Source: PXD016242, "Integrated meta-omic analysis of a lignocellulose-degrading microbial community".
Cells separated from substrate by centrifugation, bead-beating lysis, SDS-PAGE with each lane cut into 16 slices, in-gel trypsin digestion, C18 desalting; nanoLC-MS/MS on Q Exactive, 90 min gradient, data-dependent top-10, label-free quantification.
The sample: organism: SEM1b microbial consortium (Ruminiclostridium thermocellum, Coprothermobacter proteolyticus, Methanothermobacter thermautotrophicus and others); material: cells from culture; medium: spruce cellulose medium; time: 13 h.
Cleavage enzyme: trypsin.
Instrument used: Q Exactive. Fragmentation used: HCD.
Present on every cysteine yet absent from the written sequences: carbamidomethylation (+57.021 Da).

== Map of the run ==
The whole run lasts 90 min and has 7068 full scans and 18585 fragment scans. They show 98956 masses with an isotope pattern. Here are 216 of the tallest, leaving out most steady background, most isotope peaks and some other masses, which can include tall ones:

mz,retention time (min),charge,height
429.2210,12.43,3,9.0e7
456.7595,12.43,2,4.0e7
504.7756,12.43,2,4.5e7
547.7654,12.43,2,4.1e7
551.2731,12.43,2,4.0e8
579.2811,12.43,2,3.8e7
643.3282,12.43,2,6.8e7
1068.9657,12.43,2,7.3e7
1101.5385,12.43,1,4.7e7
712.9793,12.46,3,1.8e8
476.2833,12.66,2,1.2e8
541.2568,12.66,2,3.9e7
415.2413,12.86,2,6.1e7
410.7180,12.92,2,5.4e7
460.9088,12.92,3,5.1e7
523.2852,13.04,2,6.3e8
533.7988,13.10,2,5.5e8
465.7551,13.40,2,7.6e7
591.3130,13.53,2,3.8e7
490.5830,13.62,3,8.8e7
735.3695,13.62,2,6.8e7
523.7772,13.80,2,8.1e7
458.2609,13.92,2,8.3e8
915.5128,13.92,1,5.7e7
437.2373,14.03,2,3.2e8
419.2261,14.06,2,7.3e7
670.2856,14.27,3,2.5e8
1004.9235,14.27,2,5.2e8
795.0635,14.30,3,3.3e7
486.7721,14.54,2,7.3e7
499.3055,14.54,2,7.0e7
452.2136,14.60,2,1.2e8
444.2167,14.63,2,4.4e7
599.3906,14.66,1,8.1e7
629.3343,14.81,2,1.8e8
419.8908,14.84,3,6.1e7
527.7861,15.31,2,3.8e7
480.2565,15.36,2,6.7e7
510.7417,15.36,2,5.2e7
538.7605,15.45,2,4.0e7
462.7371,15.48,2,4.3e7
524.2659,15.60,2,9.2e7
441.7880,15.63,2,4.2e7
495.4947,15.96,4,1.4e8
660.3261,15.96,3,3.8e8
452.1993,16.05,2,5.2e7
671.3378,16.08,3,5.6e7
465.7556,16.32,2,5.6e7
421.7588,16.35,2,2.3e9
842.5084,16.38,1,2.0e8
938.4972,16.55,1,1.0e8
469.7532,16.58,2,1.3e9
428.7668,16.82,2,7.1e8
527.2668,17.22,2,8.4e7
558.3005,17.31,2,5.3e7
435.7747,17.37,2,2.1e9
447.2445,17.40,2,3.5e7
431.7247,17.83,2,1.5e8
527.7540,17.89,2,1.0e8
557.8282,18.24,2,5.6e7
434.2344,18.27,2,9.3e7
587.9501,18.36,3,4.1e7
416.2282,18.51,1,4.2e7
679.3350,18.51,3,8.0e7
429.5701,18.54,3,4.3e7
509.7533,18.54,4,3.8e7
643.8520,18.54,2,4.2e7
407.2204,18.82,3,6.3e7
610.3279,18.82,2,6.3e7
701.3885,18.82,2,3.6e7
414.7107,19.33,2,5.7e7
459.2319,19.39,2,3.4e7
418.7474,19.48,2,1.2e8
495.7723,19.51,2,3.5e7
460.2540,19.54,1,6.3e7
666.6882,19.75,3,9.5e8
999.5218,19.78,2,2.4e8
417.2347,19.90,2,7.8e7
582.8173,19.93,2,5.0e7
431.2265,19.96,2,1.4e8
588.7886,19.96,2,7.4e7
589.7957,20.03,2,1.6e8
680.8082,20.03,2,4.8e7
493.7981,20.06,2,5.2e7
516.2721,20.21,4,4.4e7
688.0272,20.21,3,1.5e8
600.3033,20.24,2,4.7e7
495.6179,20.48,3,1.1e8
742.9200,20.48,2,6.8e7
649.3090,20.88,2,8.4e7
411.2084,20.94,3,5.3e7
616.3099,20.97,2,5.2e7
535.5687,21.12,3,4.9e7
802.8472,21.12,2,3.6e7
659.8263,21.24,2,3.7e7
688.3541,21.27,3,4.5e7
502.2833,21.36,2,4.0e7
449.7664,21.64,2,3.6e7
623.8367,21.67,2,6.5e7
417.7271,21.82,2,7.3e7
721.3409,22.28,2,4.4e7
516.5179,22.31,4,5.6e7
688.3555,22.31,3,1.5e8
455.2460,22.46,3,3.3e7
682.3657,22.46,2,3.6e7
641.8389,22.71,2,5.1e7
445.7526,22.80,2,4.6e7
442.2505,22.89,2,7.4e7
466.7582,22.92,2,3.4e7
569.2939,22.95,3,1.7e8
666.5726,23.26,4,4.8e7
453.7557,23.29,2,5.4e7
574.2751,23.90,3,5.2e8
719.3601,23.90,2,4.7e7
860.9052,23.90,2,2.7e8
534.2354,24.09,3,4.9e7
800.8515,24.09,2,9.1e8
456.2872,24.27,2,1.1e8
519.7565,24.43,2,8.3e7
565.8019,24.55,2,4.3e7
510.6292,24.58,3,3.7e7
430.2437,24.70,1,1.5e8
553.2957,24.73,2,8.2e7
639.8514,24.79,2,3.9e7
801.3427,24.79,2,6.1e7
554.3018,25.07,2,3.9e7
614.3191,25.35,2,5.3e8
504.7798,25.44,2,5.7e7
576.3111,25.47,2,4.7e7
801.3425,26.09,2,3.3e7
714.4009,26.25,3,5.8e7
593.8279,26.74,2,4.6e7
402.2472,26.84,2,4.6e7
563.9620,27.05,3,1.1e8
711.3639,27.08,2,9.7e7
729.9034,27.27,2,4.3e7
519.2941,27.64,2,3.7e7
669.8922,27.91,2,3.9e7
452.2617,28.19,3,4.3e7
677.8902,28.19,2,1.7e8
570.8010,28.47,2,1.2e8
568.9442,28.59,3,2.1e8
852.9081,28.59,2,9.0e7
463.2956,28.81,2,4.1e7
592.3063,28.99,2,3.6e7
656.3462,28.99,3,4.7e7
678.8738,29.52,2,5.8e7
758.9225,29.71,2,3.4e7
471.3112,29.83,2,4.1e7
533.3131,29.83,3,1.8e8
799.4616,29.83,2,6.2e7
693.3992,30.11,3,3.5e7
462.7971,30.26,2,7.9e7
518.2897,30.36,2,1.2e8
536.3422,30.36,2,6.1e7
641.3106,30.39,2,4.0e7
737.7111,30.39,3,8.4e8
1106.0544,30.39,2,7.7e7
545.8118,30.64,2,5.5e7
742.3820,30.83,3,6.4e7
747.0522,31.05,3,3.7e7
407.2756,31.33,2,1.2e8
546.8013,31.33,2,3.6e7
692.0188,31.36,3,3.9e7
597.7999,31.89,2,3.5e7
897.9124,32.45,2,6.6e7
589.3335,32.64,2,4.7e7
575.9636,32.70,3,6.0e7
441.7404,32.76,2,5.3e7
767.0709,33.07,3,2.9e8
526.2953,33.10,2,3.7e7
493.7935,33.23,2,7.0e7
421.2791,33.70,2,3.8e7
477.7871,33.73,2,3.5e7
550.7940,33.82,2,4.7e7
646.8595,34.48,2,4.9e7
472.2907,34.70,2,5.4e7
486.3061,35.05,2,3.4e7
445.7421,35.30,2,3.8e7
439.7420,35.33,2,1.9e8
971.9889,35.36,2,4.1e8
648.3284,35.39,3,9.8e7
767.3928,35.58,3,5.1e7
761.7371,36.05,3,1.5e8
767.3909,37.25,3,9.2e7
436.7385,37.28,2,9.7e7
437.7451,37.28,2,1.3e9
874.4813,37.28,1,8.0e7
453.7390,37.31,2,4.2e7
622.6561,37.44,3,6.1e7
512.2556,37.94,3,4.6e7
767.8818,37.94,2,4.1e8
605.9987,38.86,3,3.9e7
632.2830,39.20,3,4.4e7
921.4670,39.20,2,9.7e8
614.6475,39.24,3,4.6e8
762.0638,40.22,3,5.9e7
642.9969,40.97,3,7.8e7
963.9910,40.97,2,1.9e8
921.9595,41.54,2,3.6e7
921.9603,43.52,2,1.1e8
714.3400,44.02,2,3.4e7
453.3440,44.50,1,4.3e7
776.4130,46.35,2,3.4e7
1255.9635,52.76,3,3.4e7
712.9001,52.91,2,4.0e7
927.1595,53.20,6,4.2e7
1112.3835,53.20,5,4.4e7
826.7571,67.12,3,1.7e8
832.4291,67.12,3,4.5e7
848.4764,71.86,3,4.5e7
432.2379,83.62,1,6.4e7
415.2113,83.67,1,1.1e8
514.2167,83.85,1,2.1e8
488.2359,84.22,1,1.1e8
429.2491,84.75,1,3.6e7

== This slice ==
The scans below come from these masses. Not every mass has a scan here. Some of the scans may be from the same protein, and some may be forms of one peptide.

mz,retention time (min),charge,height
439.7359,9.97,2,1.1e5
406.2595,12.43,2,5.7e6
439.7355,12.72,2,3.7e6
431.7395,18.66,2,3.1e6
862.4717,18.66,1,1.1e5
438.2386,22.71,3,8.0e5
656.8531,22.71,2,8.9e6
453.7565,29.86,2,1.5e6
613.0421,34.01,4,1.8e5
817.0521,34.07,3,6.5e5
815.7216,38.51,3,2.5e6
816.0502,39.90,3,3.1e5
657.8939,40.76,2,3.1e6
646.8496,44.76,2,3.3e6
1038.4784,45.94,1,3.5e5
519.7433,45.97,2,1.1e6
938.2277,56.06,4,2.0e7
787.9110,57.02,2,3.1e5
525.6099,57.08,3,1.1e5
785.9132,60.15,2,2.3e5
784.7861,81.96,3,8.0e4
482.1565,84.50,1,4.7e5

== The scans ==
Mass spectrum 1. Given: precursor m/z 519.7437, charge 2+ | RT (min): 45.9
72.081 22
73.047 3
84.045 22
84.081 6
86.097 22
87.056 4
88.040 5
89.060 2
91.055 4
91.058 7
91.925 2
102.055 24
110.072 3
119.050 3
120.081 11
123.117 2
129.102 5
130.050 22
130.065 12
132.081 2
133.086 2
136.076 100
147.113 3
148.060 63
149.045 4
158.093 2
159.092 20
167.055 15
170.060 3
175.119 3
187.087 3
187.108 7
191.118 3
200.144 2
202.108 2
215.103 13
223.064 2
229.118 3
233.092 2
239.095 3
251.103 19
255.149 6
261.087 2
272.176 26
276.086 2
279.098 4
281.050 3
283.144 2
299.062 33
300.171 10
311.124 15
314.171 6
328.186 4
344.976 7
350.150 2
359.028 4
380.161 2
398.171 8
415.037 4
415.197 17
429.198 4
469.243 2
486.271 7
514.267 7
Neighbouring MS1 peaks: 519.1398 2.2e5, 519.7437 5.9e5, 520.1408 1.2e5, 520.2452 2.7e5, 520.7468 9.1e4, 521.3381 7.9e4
Assigned peaks:
148.060	y1
311.124	y2
300.171	b2
415.197	b3
514.267	b4
130.050	y1-18
272.176	a2
486.271	a4
187.108	internal-DV-28
215.103	internal-DV
229.118	internal-ID
251.103	internal-DY-28
279.098	internal-DY
314.171	internal-DVV
328.186	internal-IDV
429.198	internal-DVVD
72.081	V immonium
84.045	E-18 immonium
86.097	L/I immonium
88.040	D immonium
102.055	E immonium
136.076	Y immonium
159.092	W immonium
Candidate: WIDVVDYE (highly likely, 95%)
Source protein: Aminoglycoside phosphotransferase (Cthe_0424, A3DCI3, Acetivibrio thermocellus)

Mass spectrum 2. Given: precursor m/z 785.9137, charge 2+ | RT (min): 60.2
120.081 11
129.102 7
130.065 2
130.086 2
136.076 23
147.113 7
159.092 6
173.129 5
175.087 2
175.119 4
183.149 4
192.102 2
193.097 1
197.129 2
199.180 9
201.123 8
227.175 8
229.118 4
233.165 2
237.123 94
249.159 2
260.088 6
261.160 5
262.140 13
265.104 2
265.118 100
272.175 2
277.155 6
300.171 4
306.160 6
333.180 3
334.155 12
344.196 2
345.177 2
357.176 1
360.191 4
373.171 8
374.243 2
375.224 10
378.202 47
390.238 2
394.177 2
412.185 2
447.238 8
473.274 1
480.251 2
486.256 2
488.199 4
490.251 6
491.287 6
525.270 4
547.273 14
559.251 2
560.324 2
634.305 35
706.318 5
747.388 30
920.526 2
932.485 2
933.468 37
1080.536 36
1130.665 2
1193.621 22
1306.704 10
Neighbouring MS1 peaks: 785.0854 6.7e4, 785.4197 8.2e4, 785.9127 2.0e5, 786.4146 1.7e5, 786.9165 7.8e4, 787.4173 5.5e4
Assigned peaks:
147.113	y1
262.140	y2
375.224	y3
490.251	y4
547.273	y5
634.305	y6
747.388	y7
933.468	y8
1080.536	y9
1193.621	y10
1306.704	y11
265.118	b2
378.202	b3
491.287	b4
129.102	y1-18
130.086	y1-17
360.191	b3-18
473.274	b4-18
237.123	a2
173.129	internal-LS-28
199.180	internal-LL-28
201.123	internal-LS
227.175	internal-LL
229.118	internal-DI
233.165	internal-LF-28
249.159	internal-YL-28
260.088	internal-SGD
261.160	internal-LF
272.175	internal-WL-28
277.155	internal-YL
300.171	internal-WL
306.160	internal-FW-28
334.155	internal-FW
373.171	internal-LSGD
374.243	internal-LLF
390.238	internal-YLL
447.238	internal-LFW
560.324	internal-LLFW
120.081	F immonium
136.076	Y immonium
159.092	W immonium
Candidate: TYLLFWLSGDIDK (almost certain, 99%)
Source protein: Aminoglycoside phosphotransferase (Cthe_0424, A3DCI3, Acetivibrio thermocellus)

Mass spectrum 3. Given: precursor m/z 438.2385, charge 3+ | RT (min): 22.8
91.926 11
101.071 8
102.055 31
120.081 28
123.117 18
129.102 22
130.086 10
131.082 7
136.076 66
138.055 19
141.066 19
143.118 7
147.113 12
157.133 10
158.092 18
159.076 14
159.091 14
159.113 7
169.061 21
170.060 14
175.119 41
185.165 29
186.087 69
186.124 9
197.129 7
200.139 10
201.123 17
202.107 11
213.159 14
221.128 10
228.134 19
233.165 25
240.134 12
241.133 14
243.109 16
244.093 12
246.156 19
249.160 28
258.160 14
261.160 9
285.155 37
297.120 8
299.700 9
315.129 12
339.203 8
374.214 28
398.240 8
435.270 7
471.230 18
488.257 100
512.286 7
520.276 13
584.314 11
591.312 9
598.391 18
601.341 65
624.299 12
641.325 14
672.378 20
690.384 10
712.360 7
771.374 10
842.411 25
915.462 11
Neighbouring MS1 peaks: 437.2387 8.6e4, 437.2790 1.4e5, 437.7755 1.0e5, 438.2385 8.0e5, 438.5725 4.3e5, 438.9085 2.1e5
Assigned peaks:
175.119	y1
246.156	y2
374.214	y3
488.257	y4
601.341	y5
672.378	y6
915.462	y8
186.087	b2
285.155	b3
398.240	b4
512.286	b5
641.325	b6
712.360	b7
471.230	y4-17
584.314	y5-17
169.061	b2-17
624.299	b6-17
158.092	a2
185.165	internal-VL-28
200.139	internal-LN-28
213.159	internal-VL
228.134	internal-LN
243.109	internal-NQ
244.093	internal-NE
297.120	internal-NEA-18
315.129	internal-NEA
101.071	Q immonium
102.055	E immonium
Candidate: ANVLNEALNQAR (almost certain, 99%)
Source protein: Aminoglycoside phosphotransferase (Cthe_0424, A3DCI3, Acetivibrio thermocellus)

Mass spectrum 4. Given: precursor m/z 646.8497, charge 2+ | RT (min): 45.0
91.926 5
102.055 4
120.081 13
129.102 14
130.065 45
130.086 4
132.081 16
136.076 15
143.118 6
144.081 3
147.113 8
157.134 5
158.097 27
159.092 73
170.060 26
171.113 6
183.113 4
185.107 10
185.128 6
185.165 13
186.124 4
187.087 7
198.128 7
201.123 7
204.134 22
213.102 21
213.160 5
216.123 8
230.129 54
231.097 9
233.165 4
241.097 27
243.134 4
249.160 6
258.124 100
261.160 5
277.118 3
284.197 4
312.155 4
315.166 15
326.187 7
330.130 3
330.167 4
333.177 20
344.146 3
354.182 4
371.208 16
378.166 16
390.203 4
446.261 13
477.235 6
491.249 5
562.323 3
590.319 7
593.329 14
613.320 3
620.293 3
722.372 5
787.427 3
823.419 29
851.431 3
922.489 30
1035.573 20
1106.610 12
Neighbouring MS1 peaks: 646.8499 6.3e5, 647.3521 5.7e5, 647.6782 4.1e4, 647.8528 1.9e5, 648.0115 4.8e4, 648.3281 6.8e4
Assigned peaks:
147.113	y1
204.134	y2
333.177	y3
446.261	y4
593.329	y5
722.372	y6
823.419	y7
922.489	y8
1035.573	y9
1106.610	y10
258.124	b2
371.208	b3
129.102	y1-18
130.086	y1-17
186.124	y2-18
315.166	y3-18
230.129	a2
157.134	internal-AI-28
183.113	internal-VT-18
185.128	internal-AI
185.165	internal-IV-28
201.123	internal-VT
213.160	internal-IV
231.097	internal-TE
233.165	internal-FI-28
243.134	internal-IE
261.160	internal-FI
277.118	internal-EF
284.197	internal-AIV
312.155	internal-VTE-18
330.167	internal-VTE
378.166	internal-TEF
390.203	internal-EFI
477.235	internal-VTEF
491.249	internal-TEFI
102.055	E immonium
120.081	F immonium
159.092	W immonium
Candidate: WAIVTEFIEGK (almost certain, 99%)
Source protein: Aminoglycoside phosphotransferase (Cthe_0424, A3DCI3, Acetivibrio thermocellus)

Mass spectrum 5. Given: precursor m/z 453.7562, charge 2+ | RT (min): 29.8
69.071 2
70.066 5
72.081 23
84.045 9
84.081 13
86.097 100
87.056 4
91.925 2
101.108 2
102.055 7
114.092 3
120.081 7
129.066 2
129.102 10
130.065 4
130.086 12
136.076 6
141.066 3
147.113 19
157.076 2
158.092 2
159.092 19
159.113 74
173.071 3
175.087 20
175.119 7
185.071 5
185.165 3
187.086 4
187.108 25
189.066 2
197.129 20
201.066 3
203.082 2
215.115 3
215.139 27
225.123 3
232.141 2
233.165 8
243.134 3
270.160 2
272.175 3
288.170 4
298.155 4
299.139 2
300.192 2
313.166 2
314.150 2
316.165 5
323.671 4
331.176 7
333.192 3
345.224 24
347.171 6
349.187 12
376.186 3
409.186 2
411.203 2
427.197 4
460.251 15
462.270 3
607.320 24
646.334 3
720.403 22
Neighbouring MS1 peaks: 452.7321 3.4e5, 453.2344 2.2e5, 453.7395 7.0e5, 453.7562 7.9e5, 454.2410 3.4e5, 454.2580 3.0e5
Assigned peaks:
175.119	y1
232.141	y2
345.224	y3
460.251	y4
607.320	y5
720.403	y6
187.108	b2
300.192	b3
158.092	y1-17
215.115	y2-17
159.113	a2
376.186	internal-IFD
72.081	V immonium
86.097	L/I immonium
120.081	F immonium
Candidate: SVIFDLGR (highly likely, 95%)
Source protein: HAD-superfamily hydrolase, subfamily IA, variant 3 (Cst_c26790, L7VSS6, Thermoclostridium stercorarium)

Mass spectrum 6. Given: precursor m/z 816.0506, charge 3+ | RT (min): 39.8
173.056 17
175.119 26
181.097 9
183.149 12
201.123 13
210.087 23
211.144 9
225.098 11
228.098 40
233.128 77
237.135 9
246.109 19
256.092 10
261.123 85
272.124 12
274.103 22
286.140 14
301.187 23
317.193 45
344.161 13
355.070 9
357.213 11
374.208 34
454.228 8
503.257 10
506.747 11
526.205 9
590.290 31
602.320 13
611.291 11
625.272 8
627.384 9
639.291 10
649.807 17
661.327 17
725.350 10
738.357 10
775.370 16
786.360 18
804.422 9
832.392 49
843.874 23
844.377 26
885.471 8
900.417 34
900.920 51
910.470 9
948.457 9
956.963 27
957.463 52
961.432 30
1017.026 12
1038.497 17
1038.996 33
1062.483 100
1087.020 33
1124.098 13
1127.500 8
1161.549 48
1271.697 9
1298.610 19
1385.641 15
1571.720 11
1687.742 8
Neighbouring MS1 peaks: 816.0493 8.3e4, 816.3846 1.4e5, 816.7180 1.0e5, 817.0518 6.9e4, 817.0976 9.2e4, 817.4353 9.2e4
Assigned peaks:
175.119	y1
317.193	y3
503.257	y5
590.290	y6
661.327	y7
775.370	y8
832.392	y9
961.432	y10
1062.483	y11
1161.549	y12
1298.610	y13
649.807	y13(2+)
1385.641	y14
1571.720	y15
786.360	y15(2+)
843.874	y16(2+)
900.417	y17(2+)
956.963	y18(2+)
1038.497	y19(2+)
1087.020	y20(2+)
173.056	b2
274.103	b3
256.092	b3-18
1127.500	b22-18(2+)
246.109	a3
201.123	internal-VT
225.098	internal-SH
233.128	internal-PY-28
237.135	internal-HV
261.123	internal-PY
374.208	internal-PYI
526.205	internal-DWSH
602.320	internal-PYILD
844.377	y16(2+) 13C
900.920	y17(2+) 13C
957.463	y18(2+) 13C
1038.996	y19(2+) 13C
Candidate: DGTPYILDWSHVTQ[Deamidated]GNASADAAR (almost certain, 99%)
Source protein: Aminoglycoside phosphotransferase (Cthe_0424, A3DCI3, Acetivibrio thermocellus)

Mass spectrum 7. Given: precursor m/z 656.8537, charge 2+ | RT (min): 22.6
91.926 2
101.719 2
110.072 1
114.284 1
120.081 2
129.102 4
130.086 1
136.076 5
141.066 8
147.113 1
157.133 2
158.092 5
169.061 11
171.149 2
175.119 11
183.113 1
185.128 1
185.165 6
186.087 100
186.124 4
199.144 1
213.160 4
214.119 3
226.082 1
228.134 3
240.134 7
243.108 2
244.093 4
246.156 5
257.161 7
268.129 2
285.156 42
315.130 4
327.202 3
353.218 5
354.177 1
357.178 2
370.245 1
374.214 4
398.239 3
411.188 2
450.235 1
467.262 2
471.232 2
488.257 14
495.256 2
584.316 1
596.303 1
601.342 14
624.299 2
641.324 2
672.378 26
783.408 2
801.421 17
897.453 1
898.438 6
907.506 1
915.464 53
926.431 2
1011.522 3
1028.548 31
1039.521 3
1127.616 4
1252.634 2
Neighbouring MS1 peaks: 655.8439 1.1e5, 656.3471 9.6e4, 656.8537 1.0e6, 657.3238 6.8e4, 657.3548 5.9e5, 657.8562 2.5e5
The same neutral mass as scan 3, at another charge and at about the same time. The peaks in common include scan 3's b6, y1, y2, y3, y4, y5, y6 and y8.
Assigned peaks:
175.119	y1
246.156	y2
374.214	y3
488.257	y4
601.342	y5
672.378	y6
801.421	y7
915.464	y8
1028.548	y9
1127.616	y10
186.087	b2
285.156	b3
398.239	b4
641.324	b6
471.232	y4-17
584.316	y5-17
783.408	y7-18
897.453	y8-18
898.438	y8-17
1011.522	y9-17
169.061	b2-17
268.129	b3-17
495.256	b5-17
624.299	b6-17
158.092	a2
257.161	a3
370.245	a4
157.133	internal-AL-28
185.128	internal-AL
185.165	internal-VL-28
186.124	internal-NV-28
213.160	internal-VL
214.119	internal-NV
226.082	internal-NE-18
228.134	internal-LN
243.108	internal-NQ
244.093	internal-NE
315.130	internal-NEA
327.202	internal-NVL
357.178	internal-LNE
Candidate: ANVLNEALNQAR (almost certain, 99%)
Source protein: Aminoglycoside phosphotransferase (Cthe_0424, A3DCI3, Acetivibrio thermocellus)

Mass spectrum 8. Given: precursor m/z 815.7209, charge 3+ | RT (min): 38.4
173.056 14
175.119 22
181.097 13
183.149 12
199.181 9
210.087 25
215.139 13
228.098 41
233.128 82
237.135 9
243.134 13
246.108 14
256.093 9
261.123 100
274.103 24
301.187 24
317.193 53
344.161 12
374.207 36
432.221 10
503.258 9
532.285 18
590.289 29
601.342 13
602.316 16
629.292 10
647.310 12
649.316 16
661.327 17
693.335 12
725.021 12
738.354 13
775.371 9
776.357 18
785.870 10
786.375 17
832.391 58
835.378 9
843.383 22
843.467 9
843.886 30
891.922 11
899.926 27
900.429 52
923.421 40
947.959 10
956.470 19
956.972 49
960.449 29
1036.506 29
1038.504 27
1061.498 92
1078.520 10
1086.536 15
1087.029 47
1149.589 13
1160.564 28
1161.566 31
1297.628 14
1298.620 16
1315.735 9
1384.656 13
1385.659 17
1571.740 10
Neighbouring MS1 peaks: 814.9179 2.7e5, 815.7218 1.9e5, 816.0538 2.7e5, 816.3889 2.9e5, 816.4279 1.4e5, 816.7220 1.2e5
Compared with scan 6, this peptide measures about 0.99 Da lighter. The peaks in common include scan 6's b3, y1, y3, y5, y6, y7, y8 and y9. Shifted by that mass, divided by the ion's charge: that scan's y10 to 960.449, y12 to 1160.564, y13 to 1297.628, y13(2+) to 649.316, y15(2+) to 785.870.
Assigned peaks:
175.119	y1
317.193	y3
432.221	y4
503.258	y5
590.289	y6
661.327	y7
775.371	y8
832.391	y9
960.449	y10
1160.564	y12
1297.628	y13
649.316	y13(2+)
785.870	y15(2+)
843.383	y16(2+)
899.926	y17(2+)
956.470	y18(2+)
1086.536	y20(2+)
173.056	b2
274.103	b3
647.310	b6
1061.498	b9
1384.656	b12
947.959	y18-17(2+)
256.093	b3-18
629.292	b6-18
246.108	a3
374.207	internal-PYI
602.316	internal-PYILD
786.375	y15(2+) 13C
843.886	y16(2+) 13C
900.429	y17(2+) 13C
1161.566	y12 13C
1385.659	b12 13C
Candidate: DGTPYILDWSHVTQGNASADAAR (almost certain, 99%)
Source protein: Aminoglycoside phosphotransferase (Cthe_0424, A3DCI3, Acetivibrio thermocellus)

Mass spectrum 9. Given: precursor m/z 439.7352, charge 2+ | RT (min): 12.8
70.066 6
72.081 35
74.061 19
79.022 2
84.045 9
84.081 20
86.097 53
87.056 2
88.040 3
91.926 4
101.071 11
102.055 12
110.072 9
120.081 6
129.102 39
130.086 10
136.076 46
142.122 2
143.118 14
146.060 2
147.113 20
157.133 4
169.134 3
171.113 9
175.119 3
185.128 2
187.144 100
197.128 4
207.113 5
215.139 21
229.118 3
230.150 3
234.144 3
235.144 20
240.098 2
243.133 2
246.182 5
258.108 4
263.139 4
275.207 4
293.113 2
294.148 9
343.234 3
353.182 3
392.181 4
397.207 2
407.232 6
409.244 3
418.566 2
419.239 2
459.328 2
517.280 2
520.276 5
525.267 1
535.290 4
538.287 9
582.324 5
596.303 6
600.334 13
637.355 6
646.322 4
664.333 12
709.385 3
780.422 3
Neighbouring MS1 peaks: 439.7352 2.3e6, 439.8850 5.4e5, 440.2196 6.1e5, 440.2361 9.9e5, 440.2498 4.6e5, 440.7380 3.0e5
Assigned peaks:
147.113	y1
294.148	y2
407.232	y3
535.290	y4
664.333	y5
215.139	b2
129.102	y1-18
130.086	y1-17
230.150	y2-64
343.234	y3-64
517.280	y4-18
600.334	y5-64
646.322	y5-18
197.128	b2-18
74.061	a1
187.144	a2
240.098	internal-EQ-18
243.133	internal-LE
258.108	internal-EQ
84.045	E-18 immonium
84.081	K-17 immonium
86.097	L/I immonium
101.071	Q immonium
102.055	E immonium
Candidate: TLEQLM[Oxidation]K (almost certain, 99%)
Source protein: Aminoglycoside phosphotransferase (Cthe_0424, A3DCI3, Acetivibrio thermocellus)

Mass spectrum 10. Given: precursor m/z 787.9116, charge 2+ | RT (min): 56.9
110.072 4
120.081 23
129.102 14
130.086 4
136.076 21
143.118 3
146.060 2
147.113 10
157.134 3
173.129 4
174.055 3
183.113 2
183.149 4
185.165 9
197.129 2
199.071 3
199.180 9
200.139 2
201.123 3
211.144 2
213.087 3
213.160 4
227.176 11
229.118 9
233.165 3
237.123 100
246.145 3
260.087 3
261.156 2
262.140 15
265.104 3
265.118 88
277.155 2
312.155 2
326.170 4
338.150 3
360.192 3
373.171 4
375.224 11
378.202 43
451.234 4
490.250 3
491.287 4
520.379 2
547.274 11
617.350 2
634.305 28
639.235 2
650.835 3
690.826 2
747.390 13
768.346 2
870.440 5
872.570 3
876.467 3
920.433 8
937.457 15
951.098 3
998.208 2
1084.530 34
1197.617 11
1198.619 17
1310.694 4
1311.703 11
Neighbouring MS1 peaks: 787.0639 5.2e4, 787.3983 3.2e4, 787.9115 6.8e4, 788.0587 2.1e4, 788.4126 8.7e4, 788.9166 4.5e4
Against scan 2, this peptide measures about 4.00 Da heavier. Recurring here: that scan's b4, y1, y2, y3, y4, y5, y6 and y7. Moved by the same mass: scan 2's y8 to 937.457, y9 to 1084.530, y10 to 1197.617, y11 to 1310.694.
Assigned peaks:
147.113	y1
262.140	y2
375.224	y3
490.250	y4
547.274	y5
634.305	y6
747.390	y7
937.457	y8
1084.530	y9
1197.617	y10
1310.694	y11
265.118	b2
378.202	b3
491.287	b4
129.102	y1-18
130.086	y1-17
920.433	y8-17
360.192	b3-18
237.123	a2
173.129	internal-LS-28
183.113	internal-LS-18
199.180	internal-LL-28
201.123	internal-LS
227.176	internal-LL
229.118	internal-DI
260.087	internal-SGD
277.155	internal-YL
338.150	internal-FW[Trp->Kynurenin]
373.171	internal-LSGD
451.234	internal-LFW[Trp->Kynurenin]
120.081	F immonium
136.076	Y immonium
Candidate: TYLLFW[Trp->Kynurenin]LSGDIDK (highly likely, 90%)
Source protein: Aminoglycoside phosphotransferase (Cthe_0424, A3DCI3, Acetivibrio thermocellus)

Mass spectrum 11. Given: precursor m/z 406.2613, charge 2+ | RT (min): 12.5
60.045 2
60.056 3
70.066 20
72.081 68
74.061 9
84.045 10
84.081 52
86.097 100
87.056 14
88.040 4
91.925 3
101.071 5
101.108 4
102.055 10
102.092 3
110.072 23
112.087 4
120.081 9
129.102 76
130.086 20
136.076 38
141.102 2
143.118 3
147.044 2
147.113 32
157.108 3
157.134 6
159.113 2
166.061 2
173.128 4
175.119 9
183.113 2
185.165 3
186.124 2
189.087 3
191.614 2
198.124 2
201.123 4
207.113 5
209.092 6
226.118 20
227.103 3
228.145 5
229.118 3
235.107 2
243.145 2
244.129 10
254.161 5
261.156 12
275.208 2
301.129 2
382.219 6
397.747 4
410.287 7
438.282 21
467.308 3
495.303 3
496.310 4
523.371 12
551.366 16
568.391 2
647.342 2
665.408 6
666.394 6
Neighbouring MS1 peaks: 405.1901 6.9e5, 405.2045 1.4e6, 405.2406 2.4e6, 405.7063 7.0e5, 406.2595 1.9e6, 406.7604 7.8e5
Assigned peaks:
147.113	y1
261.156	y2
228.145	b2
438.282	b4
551.366	b5
665.408	b6
129.102	y1-18
130.086	y1-17
243.145	y2-18
244.129	y2-17
410.287	a4
523.371	a5
397.747	prec-17(2+)
70.066	P immonium
84.081	K-17 immonium
86.097	L/I immonium
87.056	N immonium
101.108	K immonium
112.087	R-17 immonium
Candidate: RAPLLNK (about even, 55%); alternatively other (about even, 45%)
Source protein: Aminoglycoside phosphotransferase (Cthe_0424, A3DCI3, Acetivibrio thermocellus), if the peptide is right

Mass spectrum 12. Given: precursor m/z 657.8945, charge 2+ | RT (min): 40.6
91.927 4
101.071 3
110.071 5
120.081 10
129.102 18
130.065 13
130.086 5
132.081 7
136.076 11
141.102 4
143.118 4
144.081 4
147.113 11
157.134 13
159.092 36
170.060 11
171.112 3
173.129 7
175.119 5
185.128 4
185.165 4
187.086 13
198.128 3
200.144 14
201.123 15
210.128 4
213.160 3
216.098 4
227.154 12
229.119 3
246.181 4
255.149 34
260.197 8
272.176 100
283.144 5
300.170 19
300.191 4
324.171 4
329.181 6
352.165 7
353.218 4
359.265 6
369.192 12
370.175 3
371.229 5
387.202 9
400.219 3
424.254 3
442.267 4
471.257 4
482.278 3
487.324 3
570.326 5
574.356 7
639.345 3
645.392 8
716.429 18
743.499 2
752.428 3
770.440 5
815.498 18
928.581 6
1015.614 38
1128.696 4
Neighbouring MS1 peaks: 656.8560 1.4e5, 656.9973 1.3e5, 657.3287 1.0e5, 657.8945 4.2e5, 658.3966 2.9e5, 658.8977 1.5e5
Assigned peaks:
147.113	y1
246.181	y2
359.265	y3
487.324	y4
574.356	y5
645.392	y6
716.429	y7
815.498	y8
928.581	y9
1015.614	y10
1128.696	y11
300.170	b2
387.202	b3
129.102	y1-18
130.086	y1-17
369.192	b3-18
482.278	b4-18
272.176	a2
143.118	internal-VA-28
171.112	internal-VA
173.129	internal-IS-28
185.165	internal-IV-28
201.123	internal-IS
213.160	internal-IV
216.098	internal-SQ
300.191	internal-SIV
329.181	internal-SQL
371.229	internal-SIVA
400.219	internal-ASQL
101.071	Q immonium
159.092	W immonium
Candidate: WISIVAASQLVK (almost certain, 99%)
Source protein: Aminoglycoside phosphotransferase (Cthe_0424, A3DCI3, Acetivibrio thermocellus)

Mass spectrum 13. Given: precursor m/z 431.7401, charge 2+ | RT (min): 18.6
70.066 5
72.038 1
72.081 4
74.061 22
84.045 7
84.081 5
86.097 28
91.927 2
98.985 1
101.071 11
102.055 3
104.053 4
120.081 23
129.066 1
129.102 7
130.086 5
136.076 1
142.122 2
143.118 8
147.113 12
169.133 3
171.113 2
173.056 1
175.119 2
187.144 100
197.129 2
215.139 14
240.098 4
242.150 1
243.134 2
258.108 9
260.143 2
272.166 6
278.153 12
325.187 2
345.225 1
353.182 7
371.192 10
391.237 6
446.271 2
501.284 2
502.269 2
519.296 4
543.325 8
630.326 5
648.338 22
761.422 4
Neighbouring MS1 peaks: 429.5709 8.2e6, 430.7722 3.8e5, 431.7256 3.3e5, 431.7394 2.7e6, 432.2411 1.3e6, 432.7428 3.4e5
Compared with scan 9, this peptide measures about 15.99 Da lighter. The peaks in common include that scan's b2 and y1. Moved by the same mass: that scan's y2 to 278.153, y3 to 391.237, y4 to 519.296, y5 to 648.338.
Assigned peaks:
147.113	y1
278.153	y2
391.237	y3
519.296	y4
648.338	y5
761.422	y6
215.139	b2
129.102	y1-18
130.086	y1-17
260.143	y2-18
501.284	y4-18
502.269	y4-17
630.326	y5-18
197.129	b2-18
74.061	a1
187.144	a2
240.098	internal-EQ-18
242.150	internal-QL
243.134	internal-LE
258.108	internal-EQ
353.182	internal-LEQ-18
371.192	internal-LEQ
84.045	E-18 immonium
84.081	K-17 immonium
86.097	L/I immonium
101.071	Q immonium
102.055	E immonium
104.053	M immonium
Candidate: TLEQLMK (almost certain, 99%)
Source protein: Aminoglycoside phosphotransferase (Cthe_0424, A3DCI3, Acetivibrio thermocellus)

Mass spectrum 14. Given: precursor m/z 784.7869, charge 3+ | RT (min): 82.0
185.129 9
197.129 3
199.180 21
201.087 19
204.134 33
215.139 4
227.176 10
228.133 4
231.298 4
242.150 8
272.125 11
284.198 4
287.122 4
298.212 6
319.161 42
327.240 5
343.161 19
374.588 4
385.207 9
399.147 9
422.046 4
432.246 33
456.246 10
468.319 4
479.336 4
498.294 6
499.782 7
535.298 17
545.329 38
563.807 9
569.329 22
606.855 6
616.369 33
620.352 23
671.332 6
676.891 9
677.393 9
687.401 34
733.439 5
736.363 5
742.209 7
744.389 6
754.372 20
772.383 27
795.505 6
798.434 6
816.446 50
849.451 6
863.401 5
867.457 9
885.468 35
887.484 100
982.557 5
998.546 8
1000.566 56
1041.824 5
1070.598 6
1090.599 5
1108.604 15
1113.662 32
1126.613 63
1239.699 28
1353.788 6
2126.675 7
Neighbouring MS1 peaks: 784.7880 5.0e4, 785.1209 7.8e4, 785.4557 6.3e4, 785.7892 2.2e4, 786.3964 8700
Assigned peaks: nothing assigned
Candidate: unassigned

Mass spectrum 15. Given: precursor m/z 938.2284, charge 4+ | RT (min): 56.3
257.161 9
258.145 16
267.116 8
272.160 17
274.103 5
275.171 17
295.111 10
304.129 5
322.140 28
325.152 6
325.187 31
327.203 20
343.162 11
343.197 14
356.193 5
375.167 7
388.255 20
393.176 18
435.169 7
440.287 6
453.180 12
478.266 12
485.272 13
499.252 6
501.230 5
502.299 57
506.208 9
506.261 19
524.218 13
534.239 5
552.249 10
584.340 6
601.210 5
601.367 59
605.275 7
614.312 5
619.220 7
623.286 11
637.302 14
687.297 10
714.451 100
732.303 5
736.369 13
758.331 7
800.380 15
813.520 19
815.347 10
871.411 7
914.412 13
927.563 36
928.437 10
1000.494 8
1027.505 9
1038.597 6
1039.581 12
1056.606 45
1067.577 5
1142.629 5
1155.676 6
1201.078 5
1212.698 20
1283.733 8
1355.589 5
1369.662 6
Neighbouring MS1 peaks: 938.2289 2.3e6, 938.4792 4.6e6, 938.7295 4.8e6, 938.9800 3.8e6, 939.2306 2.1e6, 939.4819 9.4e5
Assigned peaks: nothing assigned
Candidate: unassigned

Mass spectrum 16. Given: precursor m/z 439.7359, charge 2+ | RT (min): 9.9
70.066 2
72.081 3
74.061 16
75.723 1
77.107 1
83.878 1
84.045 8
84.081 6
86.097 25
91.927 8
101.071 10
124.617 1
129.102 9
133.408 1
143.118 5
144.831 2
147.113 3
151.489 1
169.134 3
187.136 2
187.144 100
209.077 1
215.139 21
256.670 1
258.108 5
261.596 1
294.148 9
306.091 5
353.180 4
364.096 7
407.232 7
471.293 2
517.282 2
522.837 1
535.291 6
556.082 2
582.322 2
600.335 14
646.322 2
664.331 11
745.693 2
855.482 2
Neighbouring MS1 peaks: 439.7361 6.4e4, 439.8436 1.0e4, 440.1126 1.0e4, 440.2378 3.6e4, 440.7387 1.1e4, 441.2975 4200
The same precursor as scan 9, but 3 min earlier. The peaks in common include scan 9's b2, y1, y2, y3, y4 and y5.
Assigned peaks:
147.113	y1
294.148	y2
407.232	y3
535.291	y4
664.331	y5
215.139	b2
129.102	y1-18
471.293	y4-64
517.282	y4-18
600.335	y5-64
646.322	y5-18
74.061	a1
187.144	a2
258.108	internal-EQ
84.045	E-18 immonium
84.081	K-17 immonium
86.097	L/I immonium
101.071	Q immonium
Candidate: TLEQLM[Oxidation]K (almost certain, 99%)
Source protein: Aminoglycoside phosphotransferase (Cthe_0424, A3DCI3, Acetivibrio thermocellus)

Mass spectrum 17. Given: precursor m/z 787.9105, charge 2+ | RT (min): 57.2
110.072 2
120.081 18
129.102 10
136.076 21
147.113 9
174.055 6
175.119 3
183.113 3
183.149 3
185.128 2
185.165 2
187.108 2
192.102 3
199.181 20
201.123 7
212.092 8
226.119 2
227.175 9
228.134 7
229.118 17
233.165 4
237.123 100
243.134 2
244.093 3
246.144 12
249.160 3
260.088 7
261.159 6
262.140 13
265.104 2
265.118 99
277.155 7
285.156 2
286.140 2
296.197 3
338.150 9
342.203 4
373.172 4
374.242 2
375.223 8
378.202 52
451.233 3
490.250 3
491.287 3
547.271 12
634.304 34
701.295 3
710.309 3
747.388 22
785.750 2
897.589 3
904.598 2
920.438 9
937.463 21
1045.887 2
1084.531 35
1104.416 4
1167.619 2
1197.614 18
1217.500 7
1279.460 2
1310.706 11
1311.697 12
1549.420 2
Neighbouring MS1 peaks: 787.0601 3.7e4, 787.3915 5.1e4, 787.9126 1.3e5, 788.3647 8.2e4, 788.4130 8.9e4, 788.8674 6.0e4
Same precursor as scan 10 and at about the same time. The peaks in common include scan 10's y4, y5, y6, y7, y8, y9, y10 and y11.
Assigned peaks:
147.113	y1
262.140	y2
375.223	y3
490.250	y4
547.271	y5
634.304	y6
747.388	y7
937.463	y8
1084.531	y9
1197.614	y10
1310.706	y11
265.118	b2
378.202	b3
491.287	b4
129.102	y1-18
920.438	y8-17
237.123	a2
183.113	internal-LS-18
199.181	internal-LL-28
201.123	internal-LS
227.175	internal-LL
229.118	internal-DI
233.165	internal-LF-28
249.160	internal-YL-28
260.088	internal-SGD
261.159	internal-LF
277.155	internal-YL
286.140	internal-GDI
338.150	internal-FW[Trp->Kynurenin]
373.172	internal-LSGD
374.242	internal-LLF
451.233	internal-LFW[Trp->Kynurenin]
120.081	F immonium
136.076	Y immonium
Candidate: TYLLFW[Trp->Kynurenin]LSGDIDK (highly likely, 90%)
Source protein: Aminoglycoside phosphotransferase (Cthe_0424, A3DCI3, Acetivibrio thermocellus)

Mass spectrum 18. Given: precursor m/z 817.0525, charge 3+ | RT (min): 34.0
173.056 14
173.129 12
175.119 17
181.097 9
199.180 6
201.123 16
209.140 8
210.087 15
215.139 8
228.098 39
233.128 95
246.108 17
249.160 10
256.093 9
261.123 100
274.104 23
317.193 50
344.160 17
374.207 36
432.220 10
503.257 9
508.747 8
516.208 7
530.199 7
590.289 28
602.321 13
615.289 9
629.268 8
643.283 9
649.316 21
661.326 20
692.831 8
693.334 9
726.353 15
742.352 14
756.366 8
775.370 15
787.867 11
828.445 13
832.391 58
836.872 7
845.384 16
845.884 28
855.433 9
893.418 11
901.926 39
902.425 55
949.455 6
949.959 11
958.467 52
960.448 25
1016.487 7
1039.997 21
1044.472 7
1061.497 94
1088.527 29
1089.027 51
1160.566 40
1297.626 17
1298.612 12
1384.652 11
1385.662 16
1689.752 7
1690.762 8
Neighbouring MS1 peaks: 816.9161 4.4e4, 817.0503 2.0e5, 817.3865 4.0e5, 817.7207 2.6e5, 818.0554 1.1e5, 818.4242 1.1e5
Compared with scan 8, the neutral mass is about 3.99 Da heavier. Recurring here: scan 8's y6, y7, y8, y9, y10, y12, y13 and y13(2+). Moved by the same mass, divided by the ion's charge: that scan's y15(2+) to 787.867, y16(2+) to 845.384, y17(2+) to 901.926, y18(2+) to 958.467, y20(2+) to 1088.527.
Assigned peaks:
175.119	y1
317.193	y3
432.220	y4
503.257	y5
590.289	y6
661.326	y7
775.370	y8
832.391	y9
960.448	y10
1061.497	y11
1160.566	y12
1297.626	y13
649.316	y13(2+)
1384.652	y14
692.831	y14(2+)
787.867	y15(2+)
1689.752	y16
845.384	y16(2+)
901.926	y17(2+)
958.467	y18(2+)
1039.997	y19(2+)
1088.527	y20(2+)
173.056	b2
274.104	b3
1044.472	y11-17
836.872	y16-17(2+)
893.418	y17-17(2+)
949.455	y18-18(2+)
949.959	y18-17(2+)
256.093	b3-18
516.208	b5-18
246.108	a3
173.129	internal-VT-28
201.123	internal-VT
233.128	internal-PY-28
261.123	internal-PY
374.207	internal-PYI
530.199	internal-DW[Trp->Kynurenin]SH
602.321	internal-PYILD
693.334	y14(2+) 13C
845.884	y16(2+) 13C
902.425	y17(2+) 13C
1089.027	y20(2+) 13C
1385.662	y14 13C
1690.762	y16 13C
Candidate: DGTPYILDW[Trp->Kynurenin]SHVTQGNASADAAR (highly likely, 90%)
Source protein: Aminoglycoside phosphotransferase (Cthe_0424, A3DCI3, Acetivibrio thermocellus)

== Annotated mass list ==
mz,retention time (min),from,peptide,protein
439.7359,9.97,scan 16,TLEQLM[Oxidation]K,Aminoglycoside phosphotransferase (A3DCI3)
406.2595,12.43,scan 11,RAPLLNK (uncertain),"Aminoglycoside phosphotransferase (A3DCI3), if the peptide is right"
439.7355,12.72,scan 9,TLEQLM[Oxidation]K,Aminoglycoside phosphotransferase (A3DCI3)
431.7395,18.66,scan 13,TLEQLMK,Aminoglycoside phosphotransferase (A3DCI3)
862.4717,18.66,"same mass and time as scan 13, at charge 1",TLEQLMK,Aminoglycoside phosphotransferase (A3DCI3)
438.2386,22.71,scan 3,ANVLNEALNQAR,Aminoglycoside phosphotransferase (A3DCI3)
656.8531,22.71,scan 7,ANVLNEALNQAR,Aminoglycoside phosphotransferase (A3DCI3)
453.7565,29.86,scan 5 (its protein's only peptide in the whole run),SVIFDLGR,"HAD-superfamily hydrolase, subfamily IA, variant 3 (L7VSS6) (rests on one peptide)"
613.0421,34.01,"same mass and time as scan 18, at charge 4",DGTPYILDW[Trp->Kynurenin]SHVTQGNASADAAR,Aminoglycoside phosphotransferase (A3DCI3)
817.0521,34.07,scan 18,DGTPYILDW[Trp->Kynurenin]SHVTQGNASADAAR,Aminoglycoside phosphotransferase (A3DCI3)
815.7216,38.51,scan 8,DGTPYILDWSHVTQGNASADAAR,Aminoglycoside phosphotransferase (A3DCI3)
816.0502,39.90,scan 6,DGTPYILDWSHVTQ[Deamidated]GNASADAAR,Aminoglycoside phosphotransferase (A3DCI3)
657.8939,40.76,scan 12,WISIVAASQLVK,Aminoglycoside phosphotransferase (A3DCI3)
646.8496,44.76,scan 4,WAIVTEFIEGK,Aminoglycoside phosphotransferase (A3DCI3)
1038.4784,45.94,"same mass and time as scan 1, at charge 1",WIDVVDYE,Aminoglycoside phosphotransferase (A3DCI3)
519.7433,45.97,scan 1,WIDVVDYE,Aminoglycoside phosphotransferase (A3DCI3)
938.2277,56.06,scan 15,unassigned,-
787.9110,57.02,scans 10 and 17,TYLLFW[Trp->Kynurenin]LSGDIDK,Aminoglycoside phosphotransferase (A3DCI3)
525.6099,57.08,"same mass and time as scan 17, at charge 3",TYLLFW[Trp->Kynurenin]LSGDIDK,Aminoglycoside phosphotransferase (A3DCI3)
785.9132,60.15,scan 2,TYLLFWLSGDIDK,Aminoglycoside phosphotransferase (A3DCI3)
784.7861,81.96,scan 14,unassigned,-
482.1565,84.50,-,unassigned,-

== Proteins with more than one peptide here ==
- Scans 1, 2, 3, 4, 6, 7, 8, 9, 10, 12, 13, 16, 17 and 18: 7 peptides of Aminoglycoside phosphotransferase (Cthe_0424, A3DCI3, Acetivibrio thermocellus). These scans cover residues 33-44, 65-82, 162-197, 219-230 and 242-249 of its 249 residues. Scan 11 may belong here too.